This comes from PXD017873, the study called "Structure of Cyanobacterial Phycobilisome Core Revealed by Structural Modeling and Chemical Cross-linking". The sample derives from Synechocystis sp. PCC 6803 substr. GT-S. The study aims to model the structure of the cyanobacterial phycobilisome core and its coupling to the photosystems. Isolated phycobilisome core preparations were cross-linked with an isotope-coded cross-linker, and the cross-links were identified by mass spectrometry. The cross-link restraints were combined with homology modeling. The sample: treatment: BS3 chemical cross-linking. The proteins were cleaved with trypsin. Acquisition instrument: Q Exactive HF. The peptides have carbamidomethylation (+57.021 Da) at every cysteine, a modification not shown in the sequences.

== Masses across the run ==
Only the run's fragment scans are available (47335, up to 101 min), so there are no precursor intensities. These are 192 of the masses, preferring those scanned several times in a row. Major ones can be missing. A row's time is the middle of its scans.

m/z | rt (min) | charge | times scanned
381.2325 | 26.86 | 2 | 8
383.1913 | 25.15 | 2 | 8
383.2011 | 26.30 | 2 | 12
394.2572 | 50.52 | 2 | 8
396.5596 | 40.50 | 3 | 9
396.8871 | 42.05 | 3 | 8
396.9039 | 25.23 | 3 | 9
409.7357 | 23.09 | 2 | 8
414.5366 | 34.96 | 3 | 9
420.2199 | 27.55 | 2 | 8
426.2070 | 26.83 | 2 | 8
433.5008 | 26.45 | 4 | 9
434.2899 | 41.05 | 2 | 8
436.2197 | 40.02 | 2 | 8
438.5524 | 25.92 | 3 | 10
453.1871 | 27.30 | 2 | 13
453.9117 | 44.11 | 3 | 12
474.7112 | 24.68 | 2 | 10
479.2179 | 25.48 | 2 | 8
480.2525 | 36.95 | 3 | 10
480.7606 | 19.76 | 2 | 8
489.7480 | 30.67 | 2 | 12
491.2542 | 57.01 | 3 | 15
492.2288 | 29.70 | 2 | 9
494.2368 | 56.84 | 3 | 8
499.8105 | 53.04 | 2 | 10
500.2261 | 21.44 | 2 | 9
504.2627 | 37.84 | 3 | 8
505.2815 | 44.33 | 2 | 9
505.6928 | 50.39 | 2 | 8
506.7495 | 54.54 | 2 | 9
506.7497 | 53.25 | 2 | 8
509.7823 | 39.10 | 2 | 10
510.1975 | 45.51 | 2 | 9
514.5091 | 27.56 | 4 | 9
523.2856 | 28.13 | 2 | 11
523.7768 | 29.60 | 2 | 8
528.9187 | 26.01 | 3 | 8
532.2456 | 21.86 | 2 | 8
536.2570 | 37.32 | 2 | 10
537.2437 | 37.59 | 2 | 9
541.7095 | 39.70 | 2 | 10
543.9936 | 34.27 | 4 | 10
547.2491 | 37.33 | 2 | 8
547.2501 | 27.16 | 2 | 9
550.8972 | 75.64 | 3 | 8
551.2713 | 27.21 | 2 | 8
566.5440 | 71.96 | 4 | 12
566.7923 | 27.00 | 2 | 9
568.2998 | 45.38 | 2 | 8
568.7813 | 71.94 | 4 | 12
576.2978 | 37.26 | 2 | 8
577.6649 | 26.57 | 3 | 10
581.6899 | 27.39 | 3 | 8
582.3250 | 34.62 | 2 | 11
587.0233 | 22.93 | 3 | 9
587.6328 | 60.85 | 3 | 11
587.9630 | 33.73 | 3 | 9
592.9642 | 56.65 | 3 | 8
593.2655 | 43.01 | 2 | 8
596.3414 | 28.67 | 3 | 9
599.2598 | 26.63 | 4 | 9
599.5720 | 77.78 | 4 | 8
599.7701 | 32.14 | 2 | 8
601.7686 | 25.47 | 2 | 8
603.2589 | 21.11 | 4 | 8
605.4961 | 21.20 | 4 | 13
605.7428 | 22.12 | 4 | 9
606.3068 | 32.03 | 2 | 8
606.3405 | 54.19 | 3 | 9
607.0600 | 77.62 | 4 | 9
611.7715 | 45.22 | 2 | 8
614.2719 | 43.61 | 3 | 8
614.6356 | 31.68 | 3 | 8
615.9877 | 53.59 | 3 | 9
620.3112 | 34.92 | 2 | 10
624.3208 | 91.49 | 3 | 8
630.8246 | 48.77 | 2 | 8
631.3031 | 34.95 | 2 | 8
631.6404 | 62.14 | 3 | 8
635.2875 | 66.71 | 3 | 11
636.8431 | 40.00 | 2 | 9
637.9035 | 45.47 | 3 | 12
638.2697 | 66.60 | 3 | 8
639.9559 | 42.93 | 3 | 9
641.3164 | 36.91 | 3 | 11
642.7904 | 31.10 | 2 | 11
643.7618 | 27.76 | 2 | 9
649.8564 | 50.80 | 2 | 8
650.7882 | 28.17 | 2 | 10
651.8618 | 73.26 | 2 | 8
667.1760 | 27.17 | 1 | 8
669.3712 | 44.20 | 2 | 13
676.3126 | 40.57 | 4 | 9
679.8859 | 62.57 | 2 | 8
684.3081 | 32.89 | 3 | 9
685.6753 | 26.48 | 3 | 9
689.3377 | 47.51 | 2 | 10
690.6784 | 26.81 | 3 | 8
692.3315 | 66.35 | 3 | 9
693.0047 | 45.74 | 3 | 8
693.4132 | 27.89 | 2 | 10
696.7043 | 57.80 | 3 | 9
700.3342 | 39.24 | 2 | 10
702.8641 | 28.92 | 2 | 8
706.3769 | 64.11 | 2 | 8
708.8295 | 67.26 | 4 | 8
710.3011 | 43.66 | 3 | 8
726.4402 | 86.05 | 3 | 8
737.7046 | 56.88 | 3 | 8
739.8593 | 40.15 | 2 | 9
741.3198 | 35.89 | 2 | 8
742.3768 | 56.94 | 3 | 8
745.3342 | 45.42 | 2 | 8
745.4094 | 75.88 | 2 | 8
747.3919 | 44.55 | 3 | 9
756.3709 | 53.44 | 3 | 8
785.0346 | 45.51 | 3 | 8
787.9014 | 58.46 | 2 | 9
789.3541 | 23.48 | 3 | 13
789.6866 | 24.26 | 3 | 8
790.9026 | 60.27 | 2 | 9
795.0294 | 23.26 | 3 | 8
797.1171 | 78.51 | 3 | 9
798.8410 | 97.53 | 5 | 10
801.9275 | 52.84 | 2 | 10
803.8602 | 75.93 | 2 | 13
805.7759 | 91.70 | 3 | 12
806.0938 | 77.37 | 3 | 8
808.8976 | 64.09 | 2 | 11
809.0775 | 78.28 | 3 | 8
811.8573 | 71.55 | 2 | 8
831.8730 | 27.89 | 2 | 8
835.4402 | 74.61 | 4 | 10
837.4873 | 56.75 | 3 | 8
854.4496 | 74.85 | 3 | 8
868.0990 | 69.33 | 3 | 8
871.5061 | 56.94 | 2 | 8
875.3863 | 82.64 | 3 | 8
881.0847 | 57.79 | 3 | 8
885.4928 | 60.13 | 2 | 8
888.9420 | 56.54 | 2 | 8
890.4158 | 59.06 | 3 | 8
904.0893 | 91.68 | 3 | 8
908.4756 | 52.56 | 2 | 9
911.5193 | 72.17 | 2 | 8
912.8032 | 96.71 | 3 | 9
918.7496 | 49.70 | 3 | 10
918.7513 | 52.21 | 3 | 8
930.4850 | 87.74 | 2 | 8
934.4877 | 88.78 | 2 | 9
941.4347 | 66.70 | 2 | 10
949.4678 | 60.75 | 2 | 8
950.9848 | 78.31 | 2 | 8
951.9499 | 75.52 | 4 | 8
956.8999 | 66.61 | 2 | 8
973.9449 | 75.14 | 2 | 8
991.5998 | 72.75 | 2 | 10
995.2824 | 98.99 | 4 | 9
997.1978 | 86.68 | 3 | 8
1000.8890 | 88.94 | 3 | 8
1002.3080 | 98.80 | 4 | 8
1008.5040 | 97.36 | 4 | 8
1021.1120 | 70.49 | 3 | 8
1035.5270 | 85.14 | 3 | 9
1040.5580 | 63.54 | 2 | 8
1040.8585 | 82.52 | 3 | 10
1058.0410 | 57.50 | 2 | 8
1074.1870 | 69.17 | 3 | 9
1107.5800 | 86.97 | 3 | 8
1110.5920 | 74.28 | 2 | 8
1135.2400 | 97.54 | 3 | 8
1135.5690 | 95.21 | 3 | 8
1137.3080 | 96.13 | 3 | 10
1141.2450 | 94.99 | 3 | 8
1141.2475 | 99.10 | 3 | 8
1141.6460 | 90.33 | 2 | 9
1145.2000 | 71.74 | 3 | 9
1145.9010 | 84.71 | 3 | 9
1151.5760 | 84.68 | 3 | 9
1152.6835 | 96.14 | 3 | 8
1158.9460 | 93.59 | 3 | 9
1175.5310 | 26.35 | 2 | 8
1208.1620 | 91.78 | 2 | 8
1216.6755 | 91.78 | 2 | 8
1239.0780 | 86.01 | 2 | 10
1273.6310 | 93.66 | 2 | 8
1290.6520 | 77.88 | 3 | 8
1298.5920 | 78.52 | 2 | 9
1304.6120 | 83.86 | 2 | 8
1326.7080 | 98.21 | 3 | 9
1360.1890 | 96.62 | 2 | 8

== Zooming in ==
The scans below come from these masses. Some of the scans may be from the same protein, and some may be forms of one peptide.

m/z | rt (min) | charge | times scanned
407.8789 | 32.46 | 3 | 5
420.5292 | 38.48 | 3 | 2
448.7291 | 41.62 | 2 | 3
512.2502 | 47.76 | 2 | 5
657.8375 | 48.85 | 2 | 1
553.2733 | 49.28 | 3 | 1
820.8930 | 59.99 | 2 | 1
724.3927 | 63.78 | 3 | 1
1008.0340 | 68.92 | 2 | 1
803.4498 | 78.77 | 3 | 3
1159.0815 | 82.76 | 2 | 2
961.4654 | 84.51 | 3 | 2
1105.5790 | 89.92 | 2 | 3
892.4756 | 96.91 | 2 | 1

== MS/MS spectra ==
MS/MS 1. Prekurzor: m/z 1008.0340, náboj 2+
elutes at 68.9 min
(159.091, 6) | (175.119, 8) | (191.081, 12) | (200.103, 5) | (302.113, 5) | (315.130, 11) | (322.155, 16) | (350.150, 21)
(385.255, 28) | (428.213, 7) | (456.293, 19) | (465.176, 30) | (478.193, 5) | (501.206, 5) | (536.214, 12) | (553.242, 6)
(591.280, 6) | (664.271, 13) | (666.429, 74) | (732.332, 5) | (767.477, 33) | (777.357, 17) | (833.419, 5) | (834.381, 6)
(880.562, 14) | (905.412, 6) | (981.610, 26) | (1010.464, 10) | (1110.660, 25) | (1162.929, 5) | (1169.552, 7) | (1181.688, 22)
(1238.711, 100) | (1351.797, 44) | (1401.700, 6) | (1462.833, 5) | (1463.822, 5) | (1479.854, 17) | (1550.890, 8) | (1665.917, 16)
Top hit: YWDAQLGAETLTPIAPIR [0.99]
Source protein: Sulfolipid biosynthesis protein SqdB (sqdB, P73128)
Fragment ions:
159.091	immonium W
175.119	y1
200.103	int(AQ)
302.113	int(WD)
315.130	int(DAQ)
322.155	a2
350.150	b2
385.255	y3
428.213	int(DAQL)
456.293	y4
465.176	b3
501.206	int(WDAQ)
536.214	b4
664.271	b5
666.429	y6
767.477	y7
777.357	b6
834.381	b7
880.562	y8
905.412	b8
981.610	y9
1110.660	y10
1181.688	y11
1238.711	y12
1351.797	y13
1462.833	y14-NH3
1479.854	y14
1550.890	y15
1665.917	y16

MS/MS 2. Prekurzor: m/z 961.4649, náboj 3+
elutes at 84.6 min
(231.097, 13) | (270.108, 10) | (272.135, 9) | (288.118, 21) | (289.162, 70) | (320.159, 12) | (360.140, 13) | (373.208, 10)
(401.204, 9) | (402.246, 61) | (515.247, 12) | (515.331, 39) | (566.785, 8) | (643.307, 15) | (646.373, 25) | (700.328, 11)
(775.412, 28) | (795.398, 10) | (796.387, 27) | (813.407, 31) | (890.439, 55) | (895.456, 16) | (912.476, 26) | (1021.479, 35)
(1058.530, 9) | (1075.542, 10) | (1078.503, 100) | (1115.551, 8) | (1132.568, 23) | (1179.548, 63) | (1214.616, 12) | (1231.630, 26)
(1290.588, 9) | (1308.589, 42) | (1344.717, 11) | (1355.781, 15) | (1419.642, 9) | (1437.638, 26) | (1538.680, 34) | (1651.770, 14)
Top hit: ATDLNQGIVYGVLTEETGMDEMLINR [0.99]
Source protein: Sulfolipid biosynthesis protein SqdB (sqdB, P73128)
Fragment ions:
231.097	int(TE)
270.108	b3-H2O
272.135	y2-NH3
288.118	b3
289.162	y2
320.159	int(VYG)
360.140	int(TEE)
373.208	a4
401.204	b4
402.246	y3
515.247	b5
515.331	y4
643.307	b6
646.373	y5
700.328	b7
775.412	y6
795.398	b8-H2O
796.387	b8-NH3
813.407	b8
890.439	y7
895.456	b9-NH3
912.476	b9
1021.479	y8
1075.542	b10
1078.503	y9
1132.568	b11
1179.548	y10
1214.616	b12-NH3
1231.630	b12
1290.588	y11-H2O
1308.589	y11
1344.717	b13
1437.638	y12
1538.680	y13
1651.770	y14

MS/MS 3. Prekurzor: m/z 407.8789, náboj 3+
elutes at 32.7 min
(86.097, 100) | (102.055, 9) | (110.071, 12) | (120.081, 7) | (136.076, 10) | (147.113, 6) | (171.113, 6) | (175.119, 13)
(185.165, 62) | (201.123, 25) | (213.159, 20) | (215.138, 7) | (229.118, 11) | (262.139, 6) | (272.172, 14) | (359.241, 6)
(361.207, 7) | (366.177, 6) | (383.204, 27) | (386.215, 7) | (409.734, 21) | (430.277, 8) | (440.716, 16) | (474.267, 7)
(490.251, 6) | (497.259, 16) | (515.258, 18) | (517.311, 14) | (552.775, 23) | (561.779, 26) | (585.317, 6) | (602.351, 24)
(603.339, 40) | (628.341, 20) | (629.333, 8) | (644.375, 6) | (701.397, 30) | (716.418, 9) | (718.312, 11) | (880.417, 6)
Top hit: VEIDHLENPR [0.99]
Source protein: Sulfolipid biosynthesis protein SqdB (sqdB, P73128)
Fragment ions:
86.097	immonium L/I
102.055	immonium E
110.071	immonium H
175.119	y1
201.123	a2
229.118	b2
272.172	y2
366.177	int(IDH)
383.204	y6++
386.215	y3
440.716	y7++
497.259	y8++
515.258	y4
552.775	y9-H2O++
561.779	y9++
628.341	y5

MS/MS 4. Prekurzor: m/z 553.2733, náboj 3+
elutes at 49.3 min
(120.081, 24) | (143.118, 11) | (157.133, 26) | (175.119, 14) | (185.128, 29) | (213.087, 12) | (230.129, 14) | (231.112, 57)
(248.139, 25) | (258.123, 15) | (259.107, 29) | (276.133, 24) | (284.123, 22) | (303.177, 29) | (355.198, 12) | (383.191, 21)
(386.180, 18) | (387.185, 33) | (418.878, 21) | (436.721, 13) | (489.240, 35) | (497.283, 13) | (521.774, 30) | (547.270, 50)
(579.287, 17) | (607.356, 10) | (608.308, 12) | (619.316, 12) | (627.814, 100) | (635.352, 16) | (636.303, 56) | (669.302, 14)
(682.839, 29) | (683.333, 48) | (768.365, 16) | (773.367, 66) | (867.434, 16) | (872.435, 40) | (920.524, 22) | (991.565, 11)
Top hit: QFQPDAVVHFGEQR [0.99]
Source protein: Sulfolipid biosynthesis protein SqdB (sqdB, P73128)
Fragment ions:
120.081	immonium F
175.119	y1
213.087	int(PD)
248.139	a2
258.123	b2-H2O
259.107	b2-NH3
276.133	b2
284.123	int(PDA)
303.177	y2
383.191	int(PDAV)
386.180	b3-H2O
387.185	y6++
418.878	y11+++
436.721	y7++
489.240	y4
521.774	y9++
547.270	precursor-H2O+++
579.287	y10++
619.316	int(PDAVVH)
627.814	y11++
636.303	y5
669.302	b6-H2O
682.839	y12-H2O++
683.333	y12-NH3++
768.365	b7-H2O
773.367	y6
867.434	b8-H2O
872.435	y7

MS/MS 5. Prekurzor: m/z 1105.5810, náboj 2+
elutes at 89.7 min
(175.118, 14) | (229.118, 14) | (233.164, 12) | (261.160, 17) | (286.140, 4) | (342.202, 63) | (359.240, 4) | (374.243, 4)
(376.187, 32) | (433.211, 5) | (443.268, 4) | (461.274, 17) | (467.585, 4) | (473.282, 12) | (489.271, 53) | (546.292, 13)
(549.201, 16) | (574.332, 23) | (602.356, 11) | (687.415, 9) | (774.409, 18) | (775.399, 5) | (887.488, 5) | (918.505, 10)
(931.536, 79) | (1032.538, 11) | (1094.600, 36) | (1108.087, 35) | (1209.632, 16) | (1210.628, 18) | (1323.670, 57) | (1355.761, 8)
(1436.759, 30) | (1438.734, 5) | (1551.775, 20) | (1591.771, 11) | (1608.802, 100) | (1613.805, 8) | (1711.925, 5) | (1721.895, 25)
Top hit: IDLFIGDINDYPFLTNALR [0.99]
Source protein: Sulfolipid biosynthesis protein SqdB (sqdB, P73128)
Fragment ions:
175.118	y1
229.118	b2
233.164	int(LF-CO)
261.160	int(LF)
286.140	int(IGD)
342.202	b3
359.240	y3
374.243	int(LFI)
376.187	int(DLF)
433.211	int(FIGD)
461.274	a4
473.282	y4
489.271	b4
574.332	y5
602.356	b5
687.415	y6
774.409	b7
887.488	b8
931.536	y8
1094.600	y9
1209.632	y10
1210.628	y10 isotope
1323.670	y11
1436.759	y12
1551.775	y13
1591.771	y14-NH3
1608.802	y14
1721.895	y15

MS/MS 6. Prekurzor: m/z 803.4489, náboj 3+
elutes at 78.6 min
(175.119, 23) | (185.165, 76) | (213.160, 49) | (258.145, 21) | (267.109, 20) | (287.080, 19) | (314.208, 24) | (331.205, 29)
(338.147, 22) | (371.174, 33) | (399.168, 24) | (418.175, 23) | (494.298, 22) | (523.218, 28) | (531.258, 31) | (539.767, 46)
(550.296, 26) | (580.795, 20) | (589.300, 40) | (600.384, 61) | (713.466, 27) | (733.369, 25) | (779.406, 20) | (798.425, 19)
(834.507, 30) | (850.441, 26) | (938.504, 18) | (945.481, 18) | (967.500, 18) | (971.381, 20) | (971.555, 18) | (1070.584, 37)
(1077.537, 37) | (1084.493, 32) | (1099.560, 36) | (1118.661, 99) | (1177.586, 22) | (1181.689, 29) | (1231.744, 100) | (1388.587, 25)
Top hit: EHAVLTQANNVLGNLNLLYALK [0.90]
Source protein: Sulfolipid biosynthesis protein SqdB (sqdB, P73128)
Fragment ions:
185.165	int(VL-CO)
213.160	int(VL)
267.109	b2
314.208	y3-NH3
338.147	b3
494.298	y4
531.258	b10-NH3++
539.767	b10++
550.296	b5
580.795	b11-NH3++
589.300	b11++
779.406	b7
834.507	y7
850.441	b8
1118.661	y10
1177.586	b11
1231.744	y11

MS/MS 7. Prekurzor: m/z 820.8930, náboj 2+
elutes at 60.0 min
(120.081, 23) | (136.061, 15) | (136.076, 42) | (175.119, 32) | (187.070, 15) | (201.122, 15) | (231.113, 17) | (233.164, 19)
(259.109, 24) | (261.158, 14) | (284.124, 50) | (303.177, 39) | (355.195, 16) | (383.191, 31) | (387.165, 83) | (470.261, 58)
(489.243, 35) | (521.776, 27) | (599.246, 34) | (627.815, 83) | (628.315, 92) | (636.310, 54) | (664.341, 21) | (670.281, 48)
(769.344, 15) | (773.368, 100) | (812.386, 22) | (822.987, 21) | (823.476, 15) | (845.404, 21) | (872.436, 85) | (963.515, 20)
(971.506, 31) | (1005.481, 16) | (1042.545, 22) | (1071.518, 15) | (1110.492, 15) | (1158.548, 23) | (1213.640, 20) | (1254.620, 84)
Compared with scan 4, this peptide measures about 17.03 Da lighter. Shared peaks include that scan's y1, y2, y4, y5, y6, y7, y9++ and y11++. Moved by the same mass: scan 4's b2 to 259.109.
Top hit: [Gln->pyro-Glu]-QFQPDAVVHFGEQR [0.99]
Source protein: Sulfolipid biosynthesis protein SqdB (sqdB, P73128)
Fragment ions:
120.081	immonium F
175.119	y1
187.070	int(DA)
231.113	a2
259.109	b2
284.124	int(PDA)
303.177	y2
383.191	int(PDAV)
387.165	b3
489.243	y4
521.776	y9++
599.246	b5
627.815	y11++
628.315	y11++ isotope
636.310	y5
670.281	b6
769.344	b7
773.368	y6
812.386	precursor-NH3++
872.436	y7
971.506	y8
1005.481	b9
1042.545	y9
1254.620	y11

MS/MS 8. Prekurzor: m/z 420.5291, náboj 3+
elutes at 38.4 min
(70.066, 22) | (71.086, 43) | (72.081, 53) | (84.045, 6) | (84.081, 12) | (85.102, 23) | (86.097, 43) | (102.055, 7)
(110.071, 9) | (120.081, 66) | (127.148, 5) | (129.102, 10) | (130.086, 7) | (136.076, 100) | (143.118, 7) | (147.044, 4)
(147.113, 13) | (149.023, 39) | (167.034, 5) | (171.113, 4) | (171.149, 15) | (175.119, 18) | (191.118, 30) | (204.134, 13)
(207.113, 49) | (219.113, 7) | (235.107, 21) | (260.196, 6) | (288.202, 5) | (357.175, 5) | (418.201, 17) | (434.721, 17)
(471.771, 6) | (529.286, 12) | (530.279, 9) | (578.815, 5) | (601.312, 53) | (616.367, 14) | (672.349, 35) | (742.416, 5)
Top hit: EDFPDCHLVK [0.60]
Source protein: Sulfolipid biosynthesis protein SqdB (sqdB, P73128), if the peptide is right
Fragment ions:
70.066	immonium P
72.081	immonium V
84.045	immonium E-H2O
84.081	immonium K-NH3
86.097	immonium L/I
102.055	a1
110.071	immonium H
120.081	immonium F
129.102	y1-H2O
130.086	y1-NH3
147.113	y1
434.721	y7++

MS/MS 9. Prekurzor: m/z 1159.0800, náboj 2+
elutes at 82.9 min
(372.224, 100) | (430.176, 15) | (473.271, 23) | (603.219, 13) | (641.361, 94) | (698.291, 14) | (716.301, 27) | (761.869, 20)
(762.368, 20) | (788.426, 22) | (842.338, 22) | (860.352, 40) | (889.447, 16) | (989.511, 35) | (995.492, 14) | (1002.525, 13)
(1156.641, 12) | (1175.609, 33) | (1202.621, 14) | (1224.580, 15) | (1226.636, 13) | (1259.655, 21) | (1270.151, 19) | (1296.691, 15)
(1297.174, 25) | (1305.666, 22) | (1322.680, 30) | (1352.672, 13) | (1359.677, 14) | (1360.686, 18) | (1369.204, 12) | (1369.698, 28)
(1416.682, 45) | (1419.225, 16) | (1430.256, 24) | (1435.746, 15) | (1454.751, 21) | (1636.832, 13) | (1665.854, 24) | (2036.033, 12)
Top hit: VFNQYTELFSVGDLAQMVQK [0.90]
Source protein: Sulfolipid biosynthesis protein SqdB (sqdB, P73128)
Fragment ions:
989.511	y9
995.492	b8
1175.609	y11
1305.666	y12-NH3
1322.680	y12
1665.854	y15

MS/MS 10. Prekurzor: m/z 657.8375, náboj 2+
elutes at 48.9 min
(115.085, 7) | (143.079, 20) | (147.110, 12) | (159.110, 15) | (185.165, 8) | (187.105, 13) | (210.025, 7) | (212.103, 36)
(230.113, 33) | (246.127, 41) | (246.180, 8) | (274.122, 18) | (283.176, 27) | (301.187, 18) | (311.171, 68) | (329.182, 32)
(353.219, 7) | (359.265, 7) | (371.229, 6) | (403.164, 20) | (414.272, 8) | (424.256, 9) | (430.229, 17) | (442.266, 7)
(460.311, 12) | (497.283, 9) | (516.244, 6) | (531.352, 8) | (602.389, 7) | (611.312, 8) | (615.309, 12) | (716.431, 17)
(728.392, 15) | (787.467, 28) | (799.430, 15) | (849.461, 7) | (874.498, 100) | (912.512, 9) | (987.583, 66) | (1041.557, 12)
Top hit: CIELAIANPADK [0.99]
Source protein: Sulfolipid biosynthesis protein SqdB (sqdB, P73128)
Fragment ions:
147.110	y1
246.127	a2
274.122	b2
403.164	b3
430.229	y4
516.244	b4
615.309	y6
728.392	y7
799.430	y8
912.512	y9
1041.557	y10
Another precursor seems to contribute: AASVISANAATIVK (2+, m/z 658.38): b3 230.113, y2 246.180, b4 329.182, y3 359.265, b5 442.266, y4 460.311, y5 531.352, y6 602.389, y7 716.431, y8 787.467, y9 874.498, y10 987.583

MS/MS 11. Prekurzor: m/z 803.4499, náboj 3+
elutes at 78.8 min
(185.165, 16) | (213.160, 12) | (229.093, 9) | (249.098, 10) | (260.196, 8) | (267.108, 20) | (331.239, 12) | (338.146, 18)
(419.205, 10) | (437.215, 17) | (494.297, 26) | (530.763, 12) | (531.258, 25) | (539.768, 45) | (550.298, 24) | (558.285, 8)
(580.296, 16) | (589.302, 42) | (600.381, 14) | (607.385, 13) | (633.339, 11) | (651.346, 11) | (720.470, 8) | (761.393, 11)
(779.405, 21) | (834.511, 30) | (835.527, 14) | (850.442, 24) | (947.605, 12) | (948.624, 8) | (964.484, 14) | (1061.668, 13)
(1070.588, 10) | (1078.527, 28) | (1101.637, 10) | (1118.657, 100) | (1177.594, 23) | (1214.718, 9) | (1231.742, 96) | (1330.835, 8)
The same precursor as scan 6 and at about the same time. The peaks in common include that scan's b8, b10++, b11, b11++, y4, y7, y10 and y11.
Top hit: EHAVLTQANNVLGNLNLLYALK [0.99]
Source protein: Sulfolipid biosynthesis protein SqdB (sqdB, P73128)
Fragment ions:
185.165	int(VL-CO)
213.160	int(VL)
229.093	int(NN)
249.098	b2-H2O
260.196	y2
267.108	b2
338.146	b3
419.205	b4-H2O
437.215	b4
494.297	y4
530.763	b10-H2O++
531.258	b10-NH3++
539.768	b10++
550.298	b5
580.296	b11-H2O++
589.302	b11++
607.385	y5
633.339	b6-H2O
651.346	b6
720.470	y6
761.393	b7-H2O
779.405	b7
834.511	y7
850.442	b8
964.484	b9
1078.527	b10
1101.637	y10-NH3
1118.657	y10
1177.594	b11
1214.718	y11-NH3
1231.742	y11

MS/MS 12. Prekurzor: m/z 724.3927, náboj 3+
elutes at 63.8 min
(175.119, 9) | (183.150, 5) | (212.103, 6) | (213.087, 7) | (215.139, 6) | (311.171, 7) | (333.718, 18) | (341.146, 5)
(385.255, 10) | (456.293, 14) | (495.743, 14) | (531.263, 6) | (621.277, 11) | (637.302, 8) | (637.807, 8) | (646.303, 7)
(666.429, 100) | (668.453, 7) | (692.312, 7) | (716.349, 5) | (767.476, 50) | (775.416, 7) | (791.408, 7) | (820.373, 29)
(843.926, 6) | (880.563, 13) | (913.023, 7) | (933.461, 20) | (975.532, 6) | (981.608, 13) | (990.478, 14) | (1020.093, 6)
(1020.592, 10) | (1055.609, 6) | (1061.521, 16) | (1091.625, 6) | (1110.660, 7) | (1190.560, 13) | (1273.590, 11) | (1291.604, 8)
Against scan 1, this peptide measures about 156.10 Da heavier. Shared peaks include scan 1's y1, y3, y4, y6, y7, y8, y9 and y10. Moved by the same mass: that scan's b3 to 621.277 (b4 here), b4 to 692.312 (b5 here), b5 to 820.373 (b6 here), b6 to 933.461 (b7 here), b7 to 990.478 (b8 here).
Top hit: RYWDAQLGAETLTPIAPIR [0.99]
Source protein: Sulfolipid biosynthesis protein SqdB (sqdB, P73128)
Fragment ions:
175.119	y1
215.139	int(TL)
333.718	y6++
385.255	y3
456.293	y4
495.743	b8++
531.263	b9++
621.277	b4
637.302	b11-H2O++
637.807	b11-H2O++ isotope
646.303	b11++
666.429	y6
692.312	b5
767.476	y7
820.373	b6
880.563	y8
933.461	b7
981.608	y9
990.478	b8
1061.521	b9
1110.660	y10
1190.560	b10
1273.590	b11-H2O
1291.604	b11

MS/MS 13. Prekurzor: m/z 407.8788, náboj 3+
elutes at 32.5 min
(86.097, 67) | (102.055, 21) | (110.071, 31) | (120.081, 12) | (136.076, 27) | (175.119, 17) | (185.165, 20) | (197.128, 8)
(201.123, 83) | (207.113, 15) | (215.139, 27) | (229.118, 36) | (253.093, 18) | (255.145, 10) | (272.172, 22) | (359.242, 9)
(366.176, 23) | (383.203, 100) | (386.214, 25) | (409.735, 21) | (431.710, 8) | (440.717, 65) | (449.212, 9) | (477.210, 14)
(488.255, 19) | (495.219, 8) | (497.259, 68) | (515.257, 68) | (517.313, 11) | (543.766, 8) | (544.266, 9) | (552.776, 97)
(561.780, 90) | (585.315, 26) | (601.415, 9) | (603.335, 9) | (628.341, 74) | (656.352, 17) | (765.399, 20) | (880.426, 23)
Same precursor as scan 3 and at about the same time. Recurring here: that scan's y2, y3, y4, y5, y6++, y7++, y8++ and y9++.
Top hit: VEIDHLENPR [0.99]
Source protein: Sulfolipid biosynthesis protein SqdB (sqdB, P73128)
Fragment ions:
86.097	immonium L/I
102.055	immonium E
110.071	immonium H
175.119	y1
201.123	a2
229.118	b2
253.093	int(DH)
255.145	y2-NH3
272.172	y2
366.176	int(IDH)
383.203	y6++
386.214	y3
431.710	y7-H2O++
440.717	y7++
488.255	y8-H2O++
495.219	int(EIDH)
497.259	y8++
515.257	y4
552.776	y9-H2O++
561.780	y9++
628.341	y5
765.399	y6
880.426	y7

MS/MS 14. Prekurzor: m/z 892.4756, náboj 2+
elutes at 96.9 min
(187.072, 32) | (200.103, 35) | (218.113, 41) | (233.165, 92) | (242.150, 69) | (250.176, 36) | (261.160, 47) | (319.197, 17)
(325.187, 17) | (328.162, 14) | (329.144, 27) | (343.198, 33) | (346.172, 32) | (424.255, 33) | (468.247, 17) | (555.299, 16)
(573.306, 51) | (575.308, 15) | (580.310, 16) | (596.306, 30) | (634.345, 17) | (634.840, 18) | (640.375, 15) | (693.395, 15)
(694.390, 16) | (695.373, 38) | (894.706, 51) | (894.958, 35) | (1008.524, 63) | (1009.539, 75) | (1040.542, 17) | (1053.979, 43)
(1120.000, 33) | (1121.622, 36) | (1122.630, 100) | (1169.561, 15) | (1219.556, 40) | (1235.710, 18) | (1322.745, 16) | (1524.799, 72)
Top hit: FLSDSLLDSLLNFATK [0.90]
Source protein: Sulfolipid biosynthesis protein SqdB (sqdB, P73128)
Fragment ions:
233.165	a2
261.160	b2
319.197	y3
580.310	y5
693.395	y6
1121.622	y10

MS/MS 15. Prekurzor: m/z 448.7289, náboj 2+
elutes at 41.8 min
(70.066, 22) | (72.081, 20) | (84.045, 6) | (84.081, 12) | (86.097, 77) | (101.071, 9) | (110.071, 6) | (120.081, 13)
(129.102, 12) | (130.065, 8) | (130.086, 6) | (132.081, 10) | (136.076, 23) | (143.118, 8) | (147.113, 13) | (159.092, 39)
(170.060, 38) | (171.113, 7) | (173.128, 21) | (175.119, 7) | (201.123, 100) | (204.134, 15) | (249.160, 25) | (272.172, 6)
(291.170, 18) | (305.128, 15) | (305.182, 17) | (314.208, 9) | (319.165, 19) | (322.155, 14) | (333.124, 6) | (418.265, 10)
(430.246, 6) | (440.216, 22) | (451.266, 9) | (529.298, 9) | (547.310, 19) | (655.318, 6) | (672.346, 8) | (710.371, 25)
Top hit: WYELTGK [0.99]
Source protein: Sulfolipid biosynthesis protein SqdB (sqdB, P73128)
Fragment ions:
84.045	immonium E-H2O
84.081	immonium K-NH3
86.097	immonium L/I
129.102	y1-H2O
130.086	y1-NH3
136.076	immonium Y
147.113	y1
159.092	immonium W
201.123	y4-NH3++
204.134	y2
305.182	y3
322.155	a2
418.265	y4
440.216	precursor-NH3++
529.298	y5-H2O
547.310	y5
710.371	y6

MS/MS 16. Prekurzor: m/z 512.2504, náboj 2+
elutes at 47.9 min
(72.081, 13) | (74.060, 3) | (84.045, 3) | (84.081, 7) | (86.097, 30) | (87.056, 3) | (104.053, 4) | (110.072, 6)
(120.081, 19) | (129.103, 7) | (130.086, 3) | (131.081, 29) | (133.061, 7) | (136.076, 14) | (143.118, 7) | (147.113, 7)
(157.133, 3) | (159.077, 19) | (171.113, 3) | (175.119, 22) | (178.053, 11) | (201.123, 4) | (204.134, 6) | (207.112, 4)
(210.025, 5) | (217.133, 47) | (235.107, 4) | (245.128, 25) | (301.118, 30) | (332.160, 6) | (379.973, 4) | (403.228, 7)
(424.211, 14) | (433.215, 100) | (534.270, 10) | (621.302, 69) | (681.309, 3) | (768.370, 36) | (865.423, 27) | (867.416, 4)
Top hit: SAPFSMIDR [0.99]
Source protein: Sulfolipid biosynthesis protein SqdB (sqdB, P73128)
Fragment ions:
86.097	immonium L/I
104.053	immonium M
120.081	immonium F
131.081	a2
159.077	b2
175.119	y1
207.112	int(FS-CO)
217.133	int(PF-CO)
235.107	int(FS)
245.128	int(PF)
332.160	int(PFS)
403.228	y3
424.211	y7-H2O++
433.215	y7++
534.270	y4
621.302	y5
768.370	y6
865.423	y7

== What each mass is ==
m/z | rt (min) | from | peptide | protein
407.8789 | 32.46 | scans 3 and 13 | VEIDHLENPR | sqdB
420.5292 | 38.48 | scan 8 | EDFPDCHLVK (uncertain) | sqdB, if the peptide is right
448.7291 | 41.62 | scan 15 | WYELTGK | sqdB
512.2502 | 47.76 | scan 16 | SAPFSMIDR | sqdB
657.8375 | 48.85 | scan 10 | CIELAIANPADK | sqdB
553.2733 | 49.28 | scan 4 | QFQPDAVVHFGEQR | sqdB
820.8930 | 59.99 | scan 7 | [Gln->pyro-Glu]-QFQPDAVVHFGEQR | sqdB
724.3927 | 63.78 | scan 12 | RYWDAQLGAETLTPIAPIR | sqdB
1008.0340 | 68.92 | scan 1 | YWDAQLGAETLTPIAPIR | sqdB
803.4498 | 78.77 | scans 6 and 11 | EHAVLTQANNVLGNLNLLYALK | sqdB
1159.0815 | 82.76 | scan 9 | VFNQYTELFSVGDLAQMVQK | sqdB
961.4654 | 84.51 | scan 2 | ATDLNQGIVYGVLTEETGMDEMLINR | sqdB
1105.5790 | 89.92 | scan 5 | IDLFIGDINDYPFLTNALR | sqdB
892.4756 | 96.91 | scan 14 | FLSDSLLDSLLNFATK | sqdB

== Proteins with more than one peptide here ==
- Scans 1, 2, 3, 4, 5, 6, 7, 9, 10, 11, 12, 13, 14, 15 and 16: 12 peptides of Sulfolipid biosynthesis protein SqdB (sqdB, P73128). These scans cover residues 36-54, 60-66, 68-131, 203-228, 273-284, 289-308, 317-326 and 350-365 of its 383 residues. Scan 8 may belong here too.